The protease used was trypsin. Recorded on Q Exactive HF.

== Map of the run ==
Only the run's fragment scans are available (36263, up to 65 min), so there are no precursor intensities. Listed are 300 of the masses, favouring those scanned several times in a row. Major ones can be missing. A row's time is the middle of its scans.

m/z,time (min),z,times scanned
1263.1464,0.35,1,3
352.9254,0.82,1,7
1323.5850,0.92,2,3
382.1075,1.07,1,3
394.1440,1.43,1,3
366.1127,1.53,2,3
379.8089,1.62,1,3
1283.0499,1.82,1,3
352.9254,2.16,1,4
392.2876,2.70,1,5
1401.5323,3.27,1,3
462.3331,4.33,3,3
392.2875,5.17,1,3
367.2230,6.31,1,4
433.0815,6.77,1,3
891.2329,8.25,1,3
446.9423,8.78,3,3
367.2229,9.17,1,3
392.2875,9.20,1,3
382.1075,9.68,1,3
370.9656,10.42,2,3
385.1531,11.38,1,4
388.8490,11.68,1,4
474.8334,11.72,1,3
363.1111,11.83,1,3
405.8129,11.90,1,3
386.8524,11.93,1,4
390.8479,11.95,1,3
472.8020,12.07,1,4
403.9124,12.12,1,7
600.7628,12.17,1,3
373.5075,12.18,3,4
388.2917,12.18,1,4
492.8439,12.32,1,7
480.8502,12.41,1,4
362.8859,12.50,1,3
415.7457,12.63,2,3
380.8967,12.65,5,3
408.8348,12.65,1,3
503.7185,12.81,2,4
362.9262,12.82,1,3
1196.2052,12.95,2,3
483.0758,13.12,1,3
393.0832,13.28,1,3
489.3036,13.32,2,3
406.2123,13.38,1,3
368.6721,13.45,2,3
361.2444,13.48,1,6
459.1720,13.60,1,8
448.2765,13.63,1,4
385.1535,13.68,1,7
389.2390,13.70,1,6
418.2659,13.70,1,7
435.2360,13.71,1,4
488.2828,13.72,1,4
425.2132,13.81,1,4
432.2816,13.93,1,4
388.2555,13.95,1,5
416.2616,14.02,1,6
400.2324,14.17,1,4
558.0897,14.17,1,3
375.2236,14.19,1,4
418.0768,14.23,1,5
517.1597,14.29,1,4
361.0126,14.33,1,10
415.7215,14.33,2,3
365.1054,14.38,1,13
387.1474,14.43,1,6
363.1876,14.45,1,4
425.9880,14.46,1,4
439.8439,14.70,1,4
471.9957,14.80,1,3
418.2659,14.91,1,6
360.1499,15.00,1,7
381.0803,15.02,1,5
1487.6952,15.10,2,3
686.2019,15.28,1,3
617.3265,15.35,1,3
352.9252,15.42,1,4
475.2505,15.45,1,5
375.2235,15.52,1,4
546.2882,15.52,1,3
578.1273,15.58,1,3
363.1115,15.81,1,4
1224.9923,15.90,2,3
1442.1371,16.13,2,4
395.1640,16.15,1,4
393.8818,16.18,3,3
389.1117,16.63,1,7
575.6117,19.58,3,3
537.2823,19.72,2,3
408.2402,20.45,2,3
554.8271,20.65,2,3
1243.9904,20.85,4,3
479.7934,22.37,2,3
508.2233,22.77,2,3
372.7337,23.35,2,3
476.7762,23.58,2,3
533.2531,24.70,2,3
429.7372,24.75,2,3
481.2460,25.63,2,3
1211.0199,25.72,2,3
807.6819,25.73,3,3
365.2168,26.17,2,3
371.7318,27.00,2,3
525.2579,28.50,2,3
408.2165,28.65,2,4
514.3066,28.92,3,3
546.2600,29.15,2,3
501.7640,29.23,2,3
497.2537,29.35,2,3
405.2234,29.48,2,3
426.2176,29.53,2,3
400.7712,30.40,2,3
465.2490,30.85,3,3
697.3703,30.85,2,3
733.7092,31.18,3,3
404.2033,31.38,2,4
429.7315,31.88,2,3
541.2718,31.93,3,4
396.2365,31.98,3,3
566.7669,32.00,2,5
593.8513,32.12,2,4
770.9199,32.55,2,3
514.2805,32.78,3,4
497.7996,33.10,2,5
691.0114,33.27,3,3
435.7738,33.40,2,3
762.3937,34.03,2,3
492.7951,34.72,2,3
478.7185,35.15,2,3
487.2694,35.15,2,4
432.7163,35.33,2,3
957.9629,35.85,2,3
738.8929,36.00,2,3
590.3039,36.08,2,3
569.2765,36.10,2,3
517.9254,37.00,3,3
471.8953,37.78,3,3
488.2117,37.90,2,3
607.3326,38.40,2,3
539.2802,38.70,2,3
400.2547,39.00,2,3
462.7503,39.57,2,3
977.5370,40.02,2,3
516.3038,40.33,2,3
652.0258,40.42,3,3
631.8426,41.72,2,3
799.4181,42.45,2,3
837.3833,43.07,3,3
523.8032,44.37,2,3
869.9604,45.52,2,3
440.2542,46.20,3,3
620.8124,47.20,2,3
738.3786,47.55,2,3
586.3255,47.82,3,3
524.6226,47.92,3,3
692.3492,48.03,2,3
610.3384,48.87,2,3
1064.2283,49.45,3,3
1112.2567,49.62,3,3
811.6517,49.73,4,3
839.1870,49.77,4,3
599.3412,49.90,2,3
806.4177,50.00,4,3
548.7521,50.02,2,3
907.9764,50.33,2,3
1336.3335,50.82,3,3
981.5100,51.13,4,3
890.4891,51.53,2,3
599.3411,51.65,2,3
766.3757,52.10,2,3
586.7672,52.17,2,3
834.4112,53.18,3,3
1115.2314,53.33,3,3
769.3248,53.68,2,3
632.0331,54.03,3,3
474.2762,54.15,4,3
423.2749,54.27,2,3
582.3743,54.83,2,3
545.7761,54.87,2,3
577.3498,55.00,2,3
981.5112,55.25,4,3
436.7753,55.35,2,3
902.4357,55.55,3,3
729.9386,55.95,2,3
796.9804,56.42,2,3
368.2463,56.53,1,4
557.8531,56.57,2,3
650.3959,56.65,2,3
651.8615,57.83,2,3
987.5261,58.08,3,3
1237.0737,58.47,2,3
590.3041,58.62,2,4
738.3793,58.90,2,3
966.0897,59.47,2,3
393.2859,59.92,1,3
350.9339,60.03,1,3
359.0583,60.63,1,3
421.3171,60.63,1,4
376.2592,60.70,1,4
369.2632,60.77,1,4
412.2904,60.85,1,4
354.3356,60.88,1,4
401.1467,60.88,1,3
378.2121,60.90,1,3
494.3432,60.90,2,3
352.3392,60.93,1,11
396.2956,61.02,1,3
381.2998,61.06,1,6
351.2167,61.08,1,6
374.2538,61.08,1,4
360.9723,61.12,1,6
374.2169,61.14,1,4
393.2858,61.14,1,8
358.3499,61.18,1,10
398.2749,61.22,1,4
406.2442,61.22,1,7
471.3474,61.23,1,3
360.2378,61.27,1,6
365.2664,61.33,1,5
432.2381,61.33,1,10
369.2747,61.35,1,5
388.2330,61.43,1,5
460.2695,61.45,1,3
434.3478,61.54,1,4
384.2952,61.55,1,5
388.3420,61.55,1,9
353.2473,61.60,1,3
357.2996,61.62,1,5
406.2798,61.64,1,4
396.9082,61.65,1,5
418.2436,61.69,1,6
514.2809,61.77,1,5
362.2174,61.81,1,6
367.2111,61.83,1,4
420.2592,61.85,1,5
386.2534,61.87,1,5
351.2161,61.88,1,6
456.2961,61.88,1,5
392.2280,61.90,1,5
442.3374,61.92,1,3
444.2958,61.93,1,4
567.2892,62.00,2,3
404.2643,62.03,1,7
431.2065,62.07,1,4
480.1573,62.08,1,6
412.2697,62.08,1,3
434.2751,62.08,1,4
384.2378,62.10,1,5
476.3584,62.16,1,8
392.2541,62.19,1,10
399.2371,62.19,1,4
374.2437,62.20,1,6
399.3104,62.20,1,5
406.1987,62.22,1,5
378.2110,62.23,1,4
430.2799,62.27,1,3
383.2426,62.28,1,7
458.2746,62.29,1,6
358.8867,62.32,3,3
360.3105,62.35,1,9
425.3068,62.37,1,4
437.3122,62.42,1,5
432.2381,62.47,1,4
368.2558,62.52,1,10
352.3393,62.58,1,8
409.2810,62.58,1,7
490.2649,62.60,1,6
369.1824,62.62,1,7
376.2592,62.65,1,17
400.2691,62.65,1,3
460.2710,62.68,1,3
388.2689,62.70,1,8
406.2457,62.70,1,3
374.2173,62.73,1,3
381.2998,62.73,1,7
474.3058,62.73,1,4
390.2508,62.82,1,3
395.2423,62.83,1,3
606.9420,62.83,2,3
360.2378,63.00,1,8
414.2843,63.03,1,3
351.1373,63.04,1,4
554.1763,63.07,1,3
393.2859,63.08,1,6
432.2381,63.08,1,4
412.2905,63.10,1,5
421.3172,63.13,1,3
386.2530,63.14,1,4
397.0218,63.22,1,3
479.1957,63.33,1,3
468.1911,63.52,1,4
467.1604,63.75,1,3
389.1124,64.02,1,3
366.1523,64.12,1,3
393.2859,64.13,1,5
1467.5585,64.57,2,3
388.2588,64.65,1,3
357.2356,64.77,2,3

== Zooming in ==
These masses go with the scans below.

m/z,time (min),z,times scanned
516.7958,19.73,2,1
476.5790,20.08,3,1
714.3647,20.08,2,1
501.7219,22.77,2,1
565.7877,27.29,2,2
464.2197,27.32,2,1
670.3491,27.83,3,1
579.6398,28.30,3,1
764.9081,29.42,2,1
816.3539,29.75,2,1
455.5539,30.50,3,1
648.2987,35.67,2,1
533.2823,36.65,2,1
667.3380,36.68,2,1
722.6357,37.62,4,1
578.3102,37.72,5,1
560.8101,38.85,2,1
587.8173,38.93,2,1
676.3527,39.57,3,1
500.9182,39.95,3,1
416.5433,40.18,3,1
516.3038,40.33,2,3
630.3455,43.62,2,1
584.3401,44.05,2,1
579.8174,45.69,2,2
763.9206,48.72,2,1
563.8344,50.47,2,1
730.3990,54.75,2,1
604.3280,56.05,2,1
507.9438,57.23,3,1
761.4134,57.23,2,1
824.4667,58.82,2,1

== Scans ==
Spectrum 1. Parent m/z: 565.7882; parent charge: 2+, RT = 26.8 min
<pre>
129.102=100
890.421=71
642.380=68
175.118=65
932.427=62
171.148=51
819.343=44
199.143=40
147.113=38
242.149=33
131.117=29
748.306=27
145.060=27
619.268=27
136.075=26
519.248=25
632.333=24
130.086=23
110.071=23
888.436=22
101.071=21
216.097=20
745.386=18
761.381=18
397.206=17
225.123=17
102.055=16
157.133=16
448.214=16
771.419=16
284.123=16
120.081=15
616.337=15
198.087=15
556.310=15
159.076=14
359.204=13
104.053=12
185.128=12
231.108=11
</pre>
Fragment annotation: 147.113 y1 | 642.380 y6 | 771.419 y7 | 145.060 b2 | 129.102 y1-H2O | 130.086 y1-NH3 | 101.071 imm Q | 102.055 imm E
Hits:
1. SGSQEPADIVK (high, 90%)

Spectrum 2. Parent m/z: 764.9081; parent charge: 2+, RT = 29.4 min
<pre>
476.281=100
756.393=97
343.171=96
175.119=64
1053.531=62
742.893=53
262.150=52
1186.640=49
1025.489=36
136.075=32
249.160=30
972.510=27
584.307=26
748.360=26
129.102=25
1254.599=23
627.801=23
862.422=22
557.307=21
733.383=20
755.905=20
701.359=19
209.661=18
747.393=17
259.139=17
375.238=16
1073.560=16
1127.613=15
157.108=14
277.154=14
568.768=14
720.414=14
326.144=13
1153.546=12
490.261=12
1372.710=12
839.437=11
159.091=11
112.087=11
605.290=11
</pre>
Fragment annotation: 175.119 y1 | 375.238 y3 | 476.281 y4 | 1372.710 y13 | 1053.531 b10 | 157.108 y1-H2O | 259.139 y2-NH3 | 755.905 parent-H2O^2 | 756.393 parent-NH3^2 | 112.087 imm R-NH3
Hits:
1. RAEITPANAD[Methyl]TVTR (very low, 30%)
2. RAE[Methyl]ITPANADTVTR (very low, 10%)
The peaks do not settle the modification site.

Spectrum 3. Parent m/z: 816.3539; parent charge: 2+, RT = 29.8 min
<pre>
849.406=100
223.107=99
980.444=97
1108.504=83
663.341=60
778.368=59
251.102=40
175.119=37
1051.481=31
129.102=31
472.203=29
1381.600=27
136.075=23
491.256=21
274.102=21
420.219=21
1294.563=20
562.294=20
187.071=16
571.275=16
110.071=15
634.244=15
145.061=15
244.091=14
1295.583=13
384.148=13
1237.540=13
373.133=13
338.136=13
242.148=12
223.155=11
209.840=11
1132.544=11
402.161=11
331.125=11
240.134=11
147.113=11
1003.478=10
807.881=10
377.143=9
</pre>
Fragment annotation: 175.119 y1 | 420.219 y4 | 491.256 y5 | 562.294 y6 | 663.341 y7 | 778.368 y8 | 849.406 y9 | 980.444 y10 | 1051.481 y11 | 1108.504 y12 | 1237.540 y13 | 1294.563 y14 | 1381.600 y15 | 251.102 b2 | 338.136 b3 | 377.143 b4-H2O | 634.244 b7-H2O | 223.107 a2 | 145.061 SG internal | 187.071 GE internal | 244.091 GEG internal | 274.102 SGE internal | 331.125 SGEG internal | 136.075 imm Y
Hits:
1. SYSGEGAMADTAASASR (very high, 99%)

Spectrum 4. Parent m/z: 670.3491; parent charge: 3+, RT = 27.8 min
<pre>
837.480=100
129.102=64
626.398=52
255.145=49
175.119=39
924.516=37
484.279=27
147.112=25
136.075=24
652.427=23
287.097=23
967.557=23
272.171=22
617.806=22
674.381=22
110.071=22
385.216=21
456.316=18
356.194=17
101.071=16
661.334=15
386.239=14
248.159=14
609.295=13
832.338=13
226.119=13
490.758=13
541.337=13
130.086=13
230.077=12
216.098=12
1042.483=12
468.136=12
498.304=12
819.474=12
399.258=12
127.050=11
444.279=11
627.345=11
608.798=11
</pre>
Fragment annotation: 147.112 y1 | 386.239 y4 | 967.557 y9 | 484.279 y9^2 | 832.338 b7 | 1042.483 b9 | 129.102 y1-H2O | 130.086 y1-NH3 | 101.071 imm Q | 110.071 imm H | 136.075 imm Y
Hits:
1. YQQHGMSPLPQEVKPAAK (low, 60%)

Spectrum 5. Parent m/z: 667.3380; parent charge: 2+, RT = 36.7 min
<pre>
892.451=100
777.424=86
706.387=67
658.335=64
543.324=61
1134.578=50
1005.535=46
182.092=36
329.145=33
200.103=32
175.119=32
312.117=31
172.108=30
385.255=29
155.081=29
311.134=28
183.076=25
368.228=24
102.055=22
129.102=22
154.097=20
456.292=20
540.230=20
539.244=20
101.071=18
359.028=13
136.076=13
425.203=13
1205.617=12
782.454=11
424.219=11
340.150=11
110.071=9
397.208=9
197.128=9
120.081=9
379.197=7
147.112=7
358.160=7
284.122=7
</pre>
Fragment annotation: 175.119 y1 | 385.255 y3 | 456.292 y4 | 543.324 y5 | 706.387 y6 | 777.424 y7 | 892.451 y8 | 1005.535 y9 | 1134.578 y10 | 1205.617 y11 | 200.103 b2 | 329.145 b3 | 368.228 y3-NH3 | 182.092 b2-H2O | 183.076 b2-NH3 | 311.134 b3-H2O | 312.117 b3-NH3 | 424.219 b4-H2O | 425.203 b4-NH3 | 539.244 b5-H2O | 540.230 b5-NH3 | 101.071 a1 | 172.108 a2 | 658.335 parent-H2O^2 | 340.150 ELD-H2O internal | 358.160 ELD internal | 102.055 imm E | 136.076 imm Y
Hits:
1. QAELDAYSAPIR (very high, 99%)

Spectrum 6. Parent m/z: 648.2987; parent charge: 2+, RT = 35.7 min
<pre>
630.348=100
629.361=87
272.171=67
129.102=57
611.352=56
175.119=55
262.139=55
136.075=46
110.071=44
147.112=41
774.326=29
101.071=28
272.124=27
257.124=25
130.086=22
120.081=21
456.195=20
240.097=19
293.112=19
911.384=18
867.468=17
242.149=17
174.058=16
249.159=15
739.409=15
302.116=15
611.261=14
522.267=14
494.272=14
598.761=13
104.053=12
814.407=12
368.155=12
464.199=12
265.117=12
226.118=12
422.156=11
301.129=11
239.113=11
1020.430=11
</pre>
Fragment annotation: 147.112 y1 | 262.139 y2 | 464.199 y4 | 611.261 y5 | 774.326 y6 | 911.384 y7 | 456.195 y7^2 | 598.761 y10^2 | 272.124 b3 | 522.267 b5 | 129.102 y1-H2O | 130.086 y1-NH3 | 494.272 a5 | 110.071 imm H | 120.081 imm F | 136.075 imm Y
Hits:
1. VDGLHYFSDDK (very high, 99%)

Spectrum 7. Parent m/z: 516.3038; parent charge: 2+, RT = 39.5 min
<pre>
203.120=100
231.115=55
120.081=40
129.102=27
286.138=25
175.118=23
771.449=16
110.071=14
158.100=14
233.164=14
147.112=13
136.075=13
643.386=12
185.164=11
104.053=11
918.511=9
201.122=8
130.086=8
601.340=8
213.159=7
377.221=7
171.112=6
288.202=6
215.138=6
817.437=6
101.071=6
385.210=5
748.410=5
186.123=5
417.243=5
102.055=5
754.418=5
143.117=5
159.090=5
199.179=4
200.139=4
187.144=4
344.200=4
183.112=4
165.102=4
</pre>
Fragment annotation: 175.118 y1 | 288.202 y2 | 643.386 y5 | 771.449 y6 | 918.511 y7 | 754.418 y6-NH3 | 233.164 a2 | 101.071 imm Q | 120.081 imm F
Hits:
1. IFQQLNIR (very high, 98%)

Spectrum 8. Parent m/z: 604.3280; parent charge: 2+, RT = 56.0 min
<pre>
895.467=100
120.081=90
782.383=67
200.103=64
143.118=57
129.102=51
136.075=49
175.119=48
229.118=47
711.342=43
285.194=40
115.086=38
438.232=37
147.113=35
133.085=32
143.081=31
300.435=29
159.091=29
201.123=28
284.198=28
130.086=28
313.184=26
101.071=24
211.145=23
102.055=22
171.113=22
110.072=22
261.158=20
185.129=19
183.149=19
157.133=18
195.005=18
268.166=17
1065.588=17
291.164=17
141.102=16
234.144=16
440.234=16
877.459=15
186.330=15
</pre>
Fragment annotation: 147.113 y1 | 234.144 y2 | 291.164 y3 | 438.232 y4 | 711.342 y6 | 782.383 y7 | 895.467 y8 | 143.081 b2 | 200.103 b3 | 313.184 b4 | 129.102 y1-H2O | 130.086 y1-NH3 | 877.459 y8-H2O | 115.086 a2 | 285.194 a4 | 143.118 GI-CO internal | 157.133 LA-CO internal | 171.113 GI internal | 185.129 LA internal | 284.198 GIL internal | 120.081 imm F | 159.091 imm W
Hits:
1. AAGILASWFGSK (very high, 99%)

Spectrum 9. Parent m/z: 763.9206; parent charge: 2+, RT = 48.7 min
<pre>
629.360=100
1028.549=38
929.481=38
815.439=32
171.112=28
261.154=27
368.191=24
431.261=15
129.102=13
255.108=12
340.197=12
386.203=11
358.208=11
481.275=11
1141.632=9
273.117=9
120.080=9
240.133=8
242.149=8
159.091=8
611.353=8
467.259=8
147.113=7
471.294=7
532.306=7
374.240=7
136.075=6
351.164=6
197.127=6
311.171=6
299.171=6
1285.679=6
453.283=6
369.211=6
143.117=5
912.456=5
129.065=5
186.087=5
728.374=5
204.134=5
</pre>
Fragment annotation: 147.113 y1 | 204.134 y2 | 261.154 y3 | 374.240 y4 | 431.261 y5 | 532.306 y6 | 629.360 y7 | 815.439 y8 | 929.481 y9 | 1028.549 y10 | 1141.632 y11 | 1285.679 y13 | 171.112 b2 | 242.149 b3 | 299.171 b4 | 386.203 b5 | 129.102 y1-H2O | 611.353 y7-H2O | 912.456 y9-NH3 | 368.191 b5-H2O | 481.275 b6-H2O | 143.117 a2 | 358.208 a5 | 129.065 GA internal | 186.087 GAG internal | 273.117 GAGS internal | 369.211 PTGL internal | 159.091 imm W
Hits:
1. IGAGSLVNWPTGLGGK (moderate, 75%)

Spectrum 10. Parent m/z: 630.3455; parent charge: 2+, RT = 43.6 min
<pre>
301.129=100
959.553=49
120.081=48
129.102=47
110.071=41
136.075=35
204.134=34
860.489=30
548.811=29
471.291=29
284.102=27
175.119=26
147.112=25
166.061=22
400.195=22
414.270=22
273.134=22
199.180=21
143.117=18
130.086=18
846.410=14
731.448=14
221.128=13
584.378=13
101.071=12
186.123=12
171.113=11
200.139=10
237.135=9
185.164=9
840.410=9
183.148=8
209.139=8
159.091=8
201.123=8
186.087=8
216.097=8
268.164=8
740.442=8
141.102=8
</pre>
Fragment annotation: 147.112 y1 | 204.134 y2 | 414.270 y4 | 471.291 y5 | 584.378 y6 | 731.448 y7 | 860.489 y8 | 959.553 y9 | 548.811 y10^2 | 301.129 b2 | 400.195 b3 | 846.410 b7 | 129.102 y1-H2O | 130.086 y1-NH3 | 186.123 y2-H2O | 273.134 a2 | 143.117 LG-CO internal | 171.113 LG internal | 209.139 HV-CO internal | 237.135 HV internal | 268.164 LGP internal | 110.071 imm H | 120.081 imm F | 136.075 imm Y
Hits:
1. YHVEFLGPLGK (very high, 99%)

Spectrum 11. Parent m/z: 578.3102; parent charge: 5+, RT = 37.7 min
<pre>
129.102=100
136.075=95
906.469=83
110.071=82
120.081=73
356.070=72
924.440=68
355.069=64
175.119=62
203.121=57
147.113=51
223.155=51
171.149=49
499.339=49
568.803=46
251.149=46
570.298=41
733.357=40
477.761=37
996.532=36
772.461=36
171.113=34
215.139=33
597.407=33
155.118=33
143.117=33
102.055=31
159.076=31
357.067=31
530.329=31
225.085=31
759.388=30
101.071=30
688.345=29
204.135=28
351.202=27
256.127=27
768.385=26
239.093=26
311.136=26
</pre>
Fragment annotation: 147.113 y1 | 499.339 y4 | 129.102 y1-H2O | 311.136 b3-NH3 | 101.071 a1 | 102.055 imm E | 110.071 imm H | 136.075 imm Y
Hits:
1. QAQVVMHDQAPALIVAHSTVYEPVRK (low, 60%)

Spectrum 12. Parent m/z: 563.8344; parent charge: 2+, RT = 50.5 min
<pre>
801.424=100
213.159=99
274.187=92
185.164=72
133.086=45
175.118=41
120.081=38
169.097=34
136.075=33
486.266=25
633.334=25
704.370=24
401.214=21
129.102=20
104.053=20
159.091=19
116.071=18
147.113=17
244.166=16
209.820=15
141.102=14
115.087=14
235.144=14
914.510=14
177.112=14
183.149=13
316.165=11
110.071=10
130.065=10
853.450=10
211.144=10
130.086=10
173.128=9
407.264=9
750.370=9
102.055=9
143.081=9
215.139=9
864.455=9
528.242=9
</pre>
Fragment annotation: 175.118 y1 | 274.187 y2 | 486.266 y4 | 633.334 y5 | 704.370 y6 | 801.424 y7 | 401.214 y7^2 | 914.510 y8 | 213.159 b2 | 185.164 a2 | 141.102 PA-CO internal | 169.097 PA internal | 183.149 LP-CO internal | 211.144 LP internal | 316.165 PAF internal | 528.242 PAFPD internal | 120.081 imm F
Hits:
1. VLLPAFPDVR (very high, 99%)

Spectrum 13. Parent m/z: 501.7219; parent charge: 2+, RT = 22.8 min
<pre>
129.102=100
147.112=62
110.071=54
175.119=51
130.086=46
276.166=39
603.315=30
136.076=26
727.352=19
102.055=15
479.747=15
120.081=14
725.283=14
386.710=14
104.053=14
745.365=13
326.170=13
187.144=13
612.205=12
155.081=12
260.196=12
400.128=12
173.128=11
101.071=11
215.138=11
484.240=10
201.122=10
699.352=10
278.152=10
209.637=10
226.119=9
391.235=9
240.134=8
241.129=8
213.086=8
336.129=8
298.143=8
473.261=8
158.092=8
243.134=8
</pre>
Fragment annotation: 147.112 y1 | 278.152 y2 | 391.235 y3 | 603.315 y5 | 400.128 b3 | 612.205 b5 | 725.283 b6 | 129.102 y1-H2O | 130.086 y1-NH3 | 336.129 b3-CH4SO | 326.170 PDL internal | 104.053 imm M | 110.071 imm H
Hits:
1. M[Oxidation]DHPDLMK (very high, 99%)

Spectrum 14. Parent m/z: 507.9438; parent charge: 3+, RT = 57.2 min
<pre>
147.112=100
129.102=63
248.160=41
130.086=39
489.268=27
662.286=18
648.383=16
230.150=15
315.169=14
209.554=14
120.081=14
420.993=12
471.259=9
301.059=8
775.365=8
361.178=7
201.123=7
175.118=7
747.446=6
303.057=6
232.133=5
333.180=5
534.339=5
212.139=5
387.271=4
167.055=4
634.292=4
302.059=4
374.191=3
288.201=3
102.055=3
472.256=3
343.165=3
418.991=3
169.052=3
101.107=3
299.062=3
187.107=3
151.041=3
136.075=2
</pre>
Fragment annotation: 175.118 y1 | 288.201 y2 | 387.271 y3 | 534.339 y4 | 648.383 y5 | 747.446 y6 | 662.286 b5 | 775.365 b6 | 634.292 a5 | 102.055 imm E | 120.081 imm F
Hits:
1. DFRNEIVNFVLR (very high, 99%)

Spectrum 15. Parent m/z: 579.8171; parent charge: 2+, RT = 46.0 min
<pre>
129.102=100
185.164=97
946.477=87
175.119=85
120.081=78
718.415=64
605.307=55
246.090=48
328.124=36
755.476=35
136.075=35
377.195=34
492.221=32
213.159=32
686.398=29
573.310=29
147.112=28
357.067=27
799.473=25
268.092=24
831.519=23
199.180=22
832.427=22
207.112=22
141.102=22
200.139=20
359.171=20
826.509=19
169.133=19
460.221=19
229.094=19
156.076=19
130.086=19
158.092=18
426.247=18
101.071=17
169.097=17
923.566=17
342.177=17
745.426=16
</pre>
Fragment annotation: 175.119 y1 | 377.195 y3 | 492.221 y4 | 605.307 y5 | 832.427 y7 | 946.477 y8 | 213.159 b2 | 158.092 y1-NH3 | 185.164 a2 | 342.177 NNL internal
Hits:
1. LVNNLLDMAR (very high, 99%)

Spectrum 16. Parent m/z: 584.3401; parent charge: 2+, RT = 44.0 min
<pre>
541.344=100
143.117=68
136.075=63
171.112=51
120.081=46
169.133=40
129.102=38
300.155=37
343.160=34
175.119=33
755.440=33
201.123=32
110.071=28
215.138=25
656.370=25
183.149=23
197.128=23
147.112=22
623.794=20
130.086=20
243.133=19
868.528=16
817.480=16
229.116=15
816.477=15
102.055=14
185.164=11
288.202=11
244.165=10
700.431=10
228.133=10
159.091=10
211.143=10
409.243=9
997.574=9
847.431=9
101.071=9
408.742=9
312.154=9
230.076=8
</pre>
Fragment annotation: 175.119 y1 | 541.344 y5 | 656.370 y6 | 755.440 y7 | 868.528 y8 | 997.574 y9 | 171.112 b2 | 300.155 b3 | 143.117 a2 | 312.154 VDP internal | 102.055 imm E
Hits:
1. GIEIVDPVAVR (very high, 99%)

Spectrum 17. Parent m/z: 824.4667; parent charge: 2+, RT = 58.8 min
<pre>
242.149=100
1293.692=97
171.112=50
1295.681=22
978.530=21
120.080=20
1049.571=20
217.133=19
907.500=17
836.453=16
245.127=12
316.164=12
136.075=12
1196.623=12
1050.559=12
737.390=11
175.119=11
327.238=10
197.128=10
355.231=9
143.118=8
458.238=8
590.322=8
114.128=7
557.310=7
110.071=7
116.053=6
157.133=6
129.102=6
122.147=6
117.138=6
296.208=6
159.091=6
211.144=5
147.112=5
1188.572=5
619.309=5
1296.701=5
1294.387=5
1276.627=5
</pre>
Fragment annotation: 175.119 y1 | 590.322 y5 | 737.390 y6 | 836.453 y7 | 907.500 y8 | 978.530 y9 | 1049.571 y10 | 1196.623 y11 | 1293.692 y12 | 171.112 b2 | 242.149 b3 | 355.231 b4 | 245.127 y2-NH3 | 143.118 a2 | 327.238 a4 | 211.144 LP internal | 316.164 PFA internal | 458.238 PFAAA internal | 120.080 imm F
Hits:
1. VAALPFAAAVFTNLSR (very high, 99%)

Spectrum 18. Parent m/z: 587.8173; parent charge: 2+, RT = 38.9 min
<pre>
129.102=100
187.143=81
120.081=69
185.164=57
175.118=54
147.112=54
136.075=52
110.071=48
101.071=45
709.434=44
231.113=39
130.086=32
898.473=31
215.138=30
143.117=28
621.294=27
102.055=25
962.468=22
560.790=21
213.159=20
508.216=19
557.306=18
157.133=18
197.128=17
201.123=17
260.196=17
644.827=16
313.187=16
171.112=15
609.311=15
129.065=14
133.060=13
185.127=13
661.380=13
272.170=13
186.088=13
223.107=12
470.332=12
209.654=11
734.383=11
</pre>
Relative to scan 15, the neutral mass is about 16.00 Da heavier. Recurring here: that scan's b2 and y1. Shifted by that mass: scan 15's y4 to 508.216, y5 to 621.294, y8 to 962.468.
Fragment annotation: 175.118 y1 | 508.216 y4 | 621.294 y5 | 734.383 y6 | 962.468 y8 | 213.159 b2 | 557.306 y5-CH4SO | 898.473 y8-CH4SO | 185.164 a2
Hits:
1. LVNNLLDM[Oxidation]AR (very high, 99%)

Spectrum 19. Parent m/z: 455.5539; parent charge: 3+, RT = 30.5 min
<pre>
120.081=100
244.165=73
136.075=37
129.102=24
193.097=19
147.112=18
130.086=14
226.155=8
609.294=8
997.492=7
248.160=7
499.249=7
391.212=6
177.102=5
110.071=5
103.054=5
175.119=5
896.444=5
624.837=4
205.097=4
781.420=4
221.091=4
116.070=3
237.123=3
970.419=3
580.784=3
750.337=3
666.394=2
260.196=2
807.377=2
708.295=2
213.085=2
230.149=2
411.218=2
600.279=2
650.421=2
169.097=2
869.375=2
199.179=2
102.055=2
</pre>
Fragment annotation: no ion series assigned
Hits: none found

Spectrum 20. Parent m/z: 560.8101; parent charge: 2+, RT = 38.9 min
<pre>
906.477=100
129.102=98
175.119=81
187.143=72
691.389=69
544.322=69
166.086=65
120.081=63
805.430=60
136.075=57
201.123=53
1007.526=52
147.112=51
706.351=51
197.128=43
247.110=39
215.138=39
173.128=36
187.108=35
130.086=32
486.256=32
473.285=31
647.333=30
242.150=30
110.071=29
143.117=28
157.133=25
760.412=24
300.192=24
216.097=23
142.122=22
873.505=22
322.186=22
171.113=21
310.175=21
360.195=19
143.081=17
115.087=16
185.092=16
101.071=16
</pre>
Fragment annotation: 175.119 y1 | 473.285 y4 | 544.322 y5 | 691.389 y6 | 805.430 y7 | 906.477 y8 | 1007.526 y9 | 215.138 b2 | 197.128 b2-H2O | 187.143 a2 | 216.097 TN internal | 120.081 imm F
Hits:
1. ITTNFANLAR (very high, 99%)

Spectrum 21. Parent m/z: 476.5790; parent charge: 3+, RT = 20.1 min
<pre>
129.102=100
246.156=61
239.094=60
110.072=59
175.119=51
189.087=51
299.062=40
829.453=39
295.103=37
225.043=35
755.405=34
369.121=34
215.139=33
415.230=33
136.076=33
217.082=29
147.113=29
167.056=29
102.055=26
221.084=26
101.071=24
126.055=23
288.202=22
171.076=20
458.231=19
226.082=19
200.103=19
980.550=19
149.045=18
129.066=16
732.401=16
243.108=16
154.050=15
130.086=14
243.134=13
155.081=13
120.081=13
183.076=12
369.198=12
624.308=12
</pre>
Fragment annotation: 175.119 y1 | 732.401 y7 | 829.453 y8 | 415.230 y8^2 | 243.134 b2 | 215.139 a2 | 101.071 imm Q | 102.055 imm E
Hits:
1. LENQNPGGSIKDR (high, 90%)

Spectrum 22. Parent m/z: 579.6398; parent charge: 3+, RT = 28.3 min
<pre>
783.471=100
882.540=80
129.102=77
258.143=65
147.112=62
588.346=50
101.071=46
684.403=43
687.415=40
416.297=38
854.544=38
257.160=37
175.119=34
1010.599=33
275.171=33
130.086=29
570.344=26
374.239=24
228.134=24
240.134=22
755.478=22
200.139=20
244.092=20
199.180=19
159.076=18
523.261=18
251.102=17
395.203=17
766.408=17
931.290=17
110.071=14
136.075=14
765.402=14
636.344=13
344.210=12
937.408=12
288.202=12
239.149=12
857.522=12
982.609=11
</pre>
Fragment annotation: 147.112 y1 | 416.297 y3 | 588.346 y5 | 687.415 y6 | 344.210 y6^2 | 857.522 y8 | 937.408 b9 | 129.102 y1-H2O | 130.086 y1-NH3 | 200.139 y3-NH3^2 | 783.471 y7-NH3 | 101.071 a1 | 110.071 imm H
Hits:
1. QGHSVQQDGLVGN[Deamidated]LRK (high, 90%)

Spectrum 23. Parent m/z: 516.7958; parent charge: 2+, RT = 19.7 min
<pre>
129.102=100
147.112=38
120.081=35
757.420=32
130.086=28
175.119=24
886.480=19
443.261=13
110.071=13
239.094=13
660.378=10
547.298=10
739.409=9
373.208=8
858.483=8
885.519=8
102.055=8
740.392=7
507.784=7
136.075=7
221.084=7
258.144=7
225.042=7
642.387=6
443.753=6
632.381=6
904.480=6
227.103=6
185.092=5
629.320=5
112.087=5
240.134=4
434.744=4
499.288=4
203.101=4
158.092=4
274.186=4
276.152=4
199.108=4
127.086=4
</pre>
Fragment annotation: 147.112 y1 | 276.152 y2 | 373.208 y3 | 642.387 y5 | 757.420 y6 | 885.519 y7 | 443.261 y7^2 | 547.298 b4 | 660.378 b5 | 886.480 b7 | 129.102 y1-H2O | 130.086 y1-NH3 | 258.144 y2-H2O | 739.409 y6-H2O | 740.392 y6-NH3 | 434.744 b7-H2O^2 | 858.483 a7 | 507.784 parent-H2O^2 | 199.108 PE-CO internal | 227.103 PE internal | 102.055 imm E | 112.087 imm R-NH3 | 120.081 imm F
Hits:
1. FKDRLPEK (very high, 99%)

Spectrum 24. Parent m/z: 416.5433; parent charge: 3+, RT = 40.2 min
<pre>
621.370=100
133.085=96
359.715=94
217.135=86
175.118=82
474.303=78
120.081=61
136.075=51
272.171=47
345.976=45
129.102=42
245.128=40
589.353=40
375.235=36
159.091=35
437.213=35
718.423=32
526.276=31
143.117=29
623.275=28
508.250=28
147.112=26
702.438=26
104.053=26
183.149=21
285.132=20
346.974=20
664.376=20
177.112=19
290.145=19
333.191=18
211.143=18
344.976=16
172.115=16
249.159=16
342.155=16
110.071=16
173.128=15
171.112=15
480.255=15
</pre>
Fragment annotation: 175.118 y1 | 290.145 y2 | 437.213 y3 | 508.250 y4 | 623.275 y5 | 285.132 b2 | 342.155 b3 | 526.276 b5 | 110.071 imm H | 120.081 imm F
Hits:
1. FHGLAVDAFDR (very high, 99%)

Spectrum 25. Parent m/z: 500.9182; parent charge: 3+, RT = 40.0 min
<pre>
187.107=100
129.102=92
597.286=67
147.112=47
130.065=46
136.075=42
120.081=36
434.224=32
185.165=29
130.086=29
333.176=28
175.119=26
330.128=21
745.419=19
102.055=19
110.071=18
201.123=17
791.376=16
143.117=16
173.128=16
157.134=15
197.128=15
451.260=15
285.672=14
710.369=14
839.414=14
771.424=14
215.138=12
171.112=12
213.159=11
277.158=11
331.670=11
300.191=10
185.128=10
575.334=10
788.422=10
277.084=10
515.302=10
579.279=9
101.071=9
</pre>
Fragment annotation: 147.112 y1 | 333.176 y3 | 434.224 y4 | 597.286 y5 | 710.369 y6 | 839.414 y7 | 515.302 b4 | 331.670 b5^2 | 791.376 b6 | 129.102 y1-H2O | 130.086 y1-NH3 | 579.279 y5-H2O | 102.055 imm E | 136.075 imm Y
Hits:
1. KISWM[Oxidation]EIYTGEK (very high, 99%)

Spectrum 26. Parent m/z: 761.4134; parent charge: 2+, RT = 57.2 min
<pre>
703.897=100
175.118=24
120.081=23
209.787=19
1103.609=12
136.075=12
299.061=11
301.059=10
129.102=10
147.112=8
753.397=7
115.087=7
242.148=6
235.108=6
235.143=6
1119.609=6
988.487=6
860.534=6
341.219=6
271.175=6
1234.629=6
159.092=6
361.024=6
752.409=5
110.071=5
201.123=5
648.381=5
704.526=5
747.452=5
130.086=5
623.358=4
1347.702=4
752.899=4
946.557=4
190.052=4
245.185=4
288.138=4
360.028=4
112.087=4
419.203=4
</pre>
Same neutral mass as scan 14, at another charge and at about the same time. The peaks in common include that scan's y1, y5 and y6.
Fragment annotation: 175.118 y1 | 648.381 y5 | 747.452 y6 | 860.534 y7 | 1103.609 y9 | 703.897 y11^2 | 419.203 b3 | 988.487 b8 | 1234.629 b10 | 1347.702 b11 | 271.175 y2-NH3 | 235.108 a2 | 752.409 parent-H2O^2 | 752.899 parent-NH3^2 | 112.087 imm R-NH3 | 120.081 imm F | 753.397 parent-NH3^2 iso1
Hits:
1. DFRNEIVNFVLR (very high, 99%)

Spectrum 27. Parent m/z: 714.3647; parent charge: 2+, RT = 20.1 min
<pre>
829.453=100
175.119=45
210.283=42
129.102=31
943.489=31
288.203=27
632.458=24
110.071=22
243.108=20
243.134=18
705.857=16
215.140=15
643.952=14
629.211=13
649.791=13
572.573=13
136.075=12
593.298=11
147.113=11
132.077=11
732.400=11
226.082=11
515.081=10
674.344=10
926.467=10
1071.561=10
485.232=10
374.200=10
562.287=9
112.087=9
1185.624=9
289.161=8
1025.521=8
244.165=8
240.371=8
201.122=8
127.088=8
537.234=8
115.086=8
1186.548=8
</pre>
Same neutral mass as scan 21, at another charge and at about the same time. Recurring here: scan 21's b2, y1, y7 and y8.
Fragment annotation: 175.119 y1 | 732.400 y7 | 829.453 y8 | 943.489 y9 | 1071.561 y10 | 593.298 y11^2 | 243.134 b2 | 485.232 b4 | 926.467 y9-NH3 | 215.140 a2 | 705.857 parent-NH3^2 | 201.122 SI internal | 243.108 NQ internal | 112.087 imm R-NH3
Hits:
1. LENQNPGGSIKDR (very high, 99%)

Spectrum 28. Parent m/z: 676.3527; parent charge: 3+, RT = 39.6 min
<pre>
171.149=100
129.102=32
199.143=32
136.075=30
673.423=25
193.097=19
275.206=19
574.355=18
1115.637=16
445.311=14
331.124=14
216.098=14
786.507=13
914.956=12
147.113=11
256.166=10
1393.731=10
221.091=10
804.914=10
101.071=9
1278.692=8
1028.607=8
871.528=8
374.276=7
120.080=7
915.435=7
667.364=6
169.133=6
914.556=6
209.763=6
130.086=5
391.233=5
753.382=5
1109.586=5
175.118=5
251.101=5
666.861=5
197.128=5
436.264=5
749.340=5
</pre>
Fragment annotation: 147.113 y1 | 275.206 y2 | 374.276 y3 | 445.311 y4 | 574.355 y5 | 673.423 y6 | 786.507 y7 | 914.556 y8 | 1028.607 y9 | 1115.637 y10 | 1278.692 y11 | 1393.731 y12 | 804.914 y14^2 | 914.956 y16^2 | 199.143 b2 | 256.166 b3 | 749.340 b7 | 129.102 y1-H2O | 130.086 y1-NH3 | 171.149 a2 | 193.097 GY-CO internal | 216.098 SQ internal | 221.091 GY internal | 251.101 YS internal | 331.124 SQD internal | 101.071 imm Q | 136.075 imm Y
Hits:
1. VVGYSQDYSNQIVEAVKK (very high, 99%)

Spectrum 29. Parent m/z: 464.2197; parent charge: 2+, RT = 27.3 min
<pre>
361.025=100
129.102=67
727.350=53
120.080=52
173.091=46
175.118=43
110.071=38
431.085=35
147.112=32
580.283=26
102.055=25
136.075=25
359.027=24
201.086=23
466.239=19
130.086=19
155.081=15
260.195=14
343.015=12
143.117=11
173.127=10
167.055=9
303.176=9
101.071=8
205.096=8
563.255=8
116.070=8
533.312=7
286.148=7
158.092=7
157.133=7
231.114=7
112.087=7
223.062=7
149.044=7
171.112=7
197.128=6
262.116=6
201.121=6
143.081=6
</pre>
Fragment annotation: 175.118 y1 | 303.176 y2 | 466.239 y3 | 580.283 y4 | 727.350 y5 | 201.086 b2 | 158.092 y1-NH3 | 286.148 y2-NH3 | 563.255 y4-NH3 | 173.091 a2 | 101.071 imm Q | 102.055 imm E | 112.087 imm R-NH3 | 120.080 imm F | 136.075 imm Y
Hits:
1. AEFNYQR (very high, 99%)

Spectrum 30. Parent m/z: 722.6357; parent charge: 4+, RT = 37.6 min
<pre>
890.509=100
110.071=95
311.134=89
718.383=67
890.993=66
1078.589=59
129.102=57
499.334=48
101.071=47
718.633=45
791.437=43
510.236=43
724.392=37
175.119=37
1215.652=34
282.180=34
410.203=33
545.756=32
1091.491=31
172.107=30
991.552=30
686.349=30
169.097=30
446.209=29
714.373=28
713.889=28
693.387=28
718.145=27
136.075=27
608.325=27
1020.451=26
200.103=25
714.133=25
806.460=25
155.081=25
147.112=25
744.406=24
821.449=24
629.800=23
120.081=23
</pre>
Fragment annotation: 147.112 y1 | 499.334 y4 | 791.437 y6 | 890.509 y7 | 991.552 y8 | 1078.589 y9 | 1215.652 y10 | 608.325 y10^2 | 693.387 y12^2 | 806.460 y14^2 | 744.406 y20^3 | 200.103 b2 | 129.102 y1-H2O | 311.134 b3-NH3 | 410.203 b4-NH3 | 446.209 b8-H2O^2 | 1020.451 b9-NH3 | 510.236 b9-H2O^2 | 1091.491 b10-NH3 | 545.756 b10-H2O^2 | 629.800 b12-H2O^2 | 686.349 b13-H2O^2 | 101.071 a1 | 172.107 a2 | 718.145 parent-H2O^4 | 718.383 parent-NH3^4 | 169.097 AP internal | 282.180 PAL internal | 110.071 imm H | 136.075 imm Y | 718.633 parent-NH3^4 iso1
Hits:
1. QAQVVMHDQAPALIVAHSTVYEPVRK (high, 90%)

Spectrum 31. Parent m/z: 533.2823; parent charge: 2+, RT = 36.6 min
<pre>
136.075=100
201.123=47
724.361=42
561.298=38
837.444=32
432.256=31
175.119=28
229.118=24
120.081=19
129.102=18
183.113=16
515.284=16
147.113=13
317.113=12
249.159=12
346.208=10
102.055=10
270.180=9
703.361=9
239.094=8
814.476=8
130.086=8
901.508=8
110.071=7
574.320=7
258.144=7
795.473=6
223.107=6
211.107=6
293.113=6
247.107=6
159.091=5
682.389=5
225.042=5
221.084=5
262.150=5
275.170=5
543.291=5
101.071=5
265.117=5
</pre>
Fragment annotation: 175.119 y1 | 262.150 y2 | 432.256 y4 | 561.298 y5 | 724.361 y6 | 837.444 y7 | 229.118 b2 | 543.291 y5-H2O | 211.107 b2-H2O | 102.055 a1 | 201.123 a2 | 258.144 GLS internal | 265.117 YE-CO internal | 293.113 YE internal | 136.075 imm Y
Hits:
1. EVLYEGLSR (very high, 99%)

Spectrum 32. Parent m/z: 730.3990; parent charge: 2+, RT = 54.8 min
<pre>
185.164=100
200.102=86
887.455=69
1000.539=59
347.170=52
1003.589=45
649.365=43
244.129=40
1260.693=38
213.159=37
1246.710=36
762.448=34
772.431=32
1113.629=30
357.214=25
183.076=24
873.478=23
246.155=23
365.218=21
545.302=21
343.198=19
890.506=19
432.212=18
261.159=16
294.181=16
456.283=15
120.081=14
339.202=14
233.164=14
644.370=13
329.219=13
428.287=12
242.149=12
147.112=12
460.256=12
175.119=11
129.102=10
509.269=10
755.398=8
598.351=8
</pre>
Fragment annotation: 175.119 y1 | 246.155 y2 | 545.302 y5 | 644.370 y6 | 772.431 y7 | 887.455 y8 | 1000.539 y9 | 1113.629 y10 | 1260.693 y11 | 200.102 b2 | 347.170 b3 | 460.256 b4 | 755.398 y7-NH3 | 183.076 b2-NH3 | 233.164 FL-CO internal | 261.159 FL internal | 120.081 imm F
Hits:
1. AQFLIDQVLGEAR (very high, 99%)
Probably co-isolated: VISGVLQLGNIAFK/2 at m/z 729.94, with 147.112 y1 | 213.159 b2 | 294.181 y2 | 357.214 b4 | 365.218 y3 | 456.283 b5 | 649.365 y6 | 762.448 y7 | 890.506 y8 | 1003.589 y9 | 1246.710 y12

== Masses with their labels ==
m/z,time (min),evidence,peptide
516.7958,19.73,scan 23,FKDRLPEK
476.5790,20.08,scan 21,LENQNPGGSIKDR
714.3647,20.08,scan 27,LENQNPGGSIKDR
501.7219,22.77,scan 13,M[Oxidation]DHPDLMK
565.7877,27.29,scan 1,SGSQEPADIVK
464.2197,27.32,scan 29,AEFNYQR
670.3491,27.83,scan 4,YQQHGMSPLPQEVKPAAK (uncertain)
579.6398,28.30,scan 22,QGHSVQQDGLVGN[Deamidated]LRK
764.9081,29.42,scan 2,RAEITPANAD[Methyl]TVTR (only a guess)
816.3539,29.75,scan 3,SYSGEGAMADTAASASR
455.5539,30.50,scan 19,unlabelled
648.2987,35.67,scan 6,VDGLHYFSDDK
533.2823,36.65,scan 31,EVLYEGLSR
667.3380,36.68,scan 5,QAELDAYSAPIR
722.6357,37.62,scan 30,QAQVVMHDQAPALIVAHSTVYEPVRK
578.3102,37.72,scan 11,QAQVVMHDQAPALIVAHSTVYEPVRK (uncertain)
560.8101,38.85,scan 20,ITTNFANLAR
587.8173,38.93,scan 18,LVNNLLDM[Oxidation]AR
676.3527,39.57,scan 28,VVGYSQDYSNQIVEAVKK
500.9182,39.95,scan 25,KISWM[Oxidation]EIYTGEK
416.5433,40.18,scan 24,FHGLAVDAFDR
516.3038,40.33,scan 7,IFQQLNIR
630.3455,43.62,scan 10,YHVEFLGPLGK
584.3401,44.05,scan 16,GIEIVDPVAVR
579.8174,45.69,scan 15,LVNNLLDMAR
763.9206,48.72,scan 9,IGAGSLVNWPTGLGGK (uncertain)
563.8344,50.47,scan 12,VLLPAFPDVR
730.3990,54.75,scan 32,AQFLIDQVLGEAR
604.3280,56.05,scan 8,AAGILASWFGSK
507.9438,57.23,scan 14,DFRNEIVNFVLR
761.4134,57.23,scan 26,DFRNEIVNFVLR
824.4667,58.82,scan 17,VAALPFAAAVFTNLSR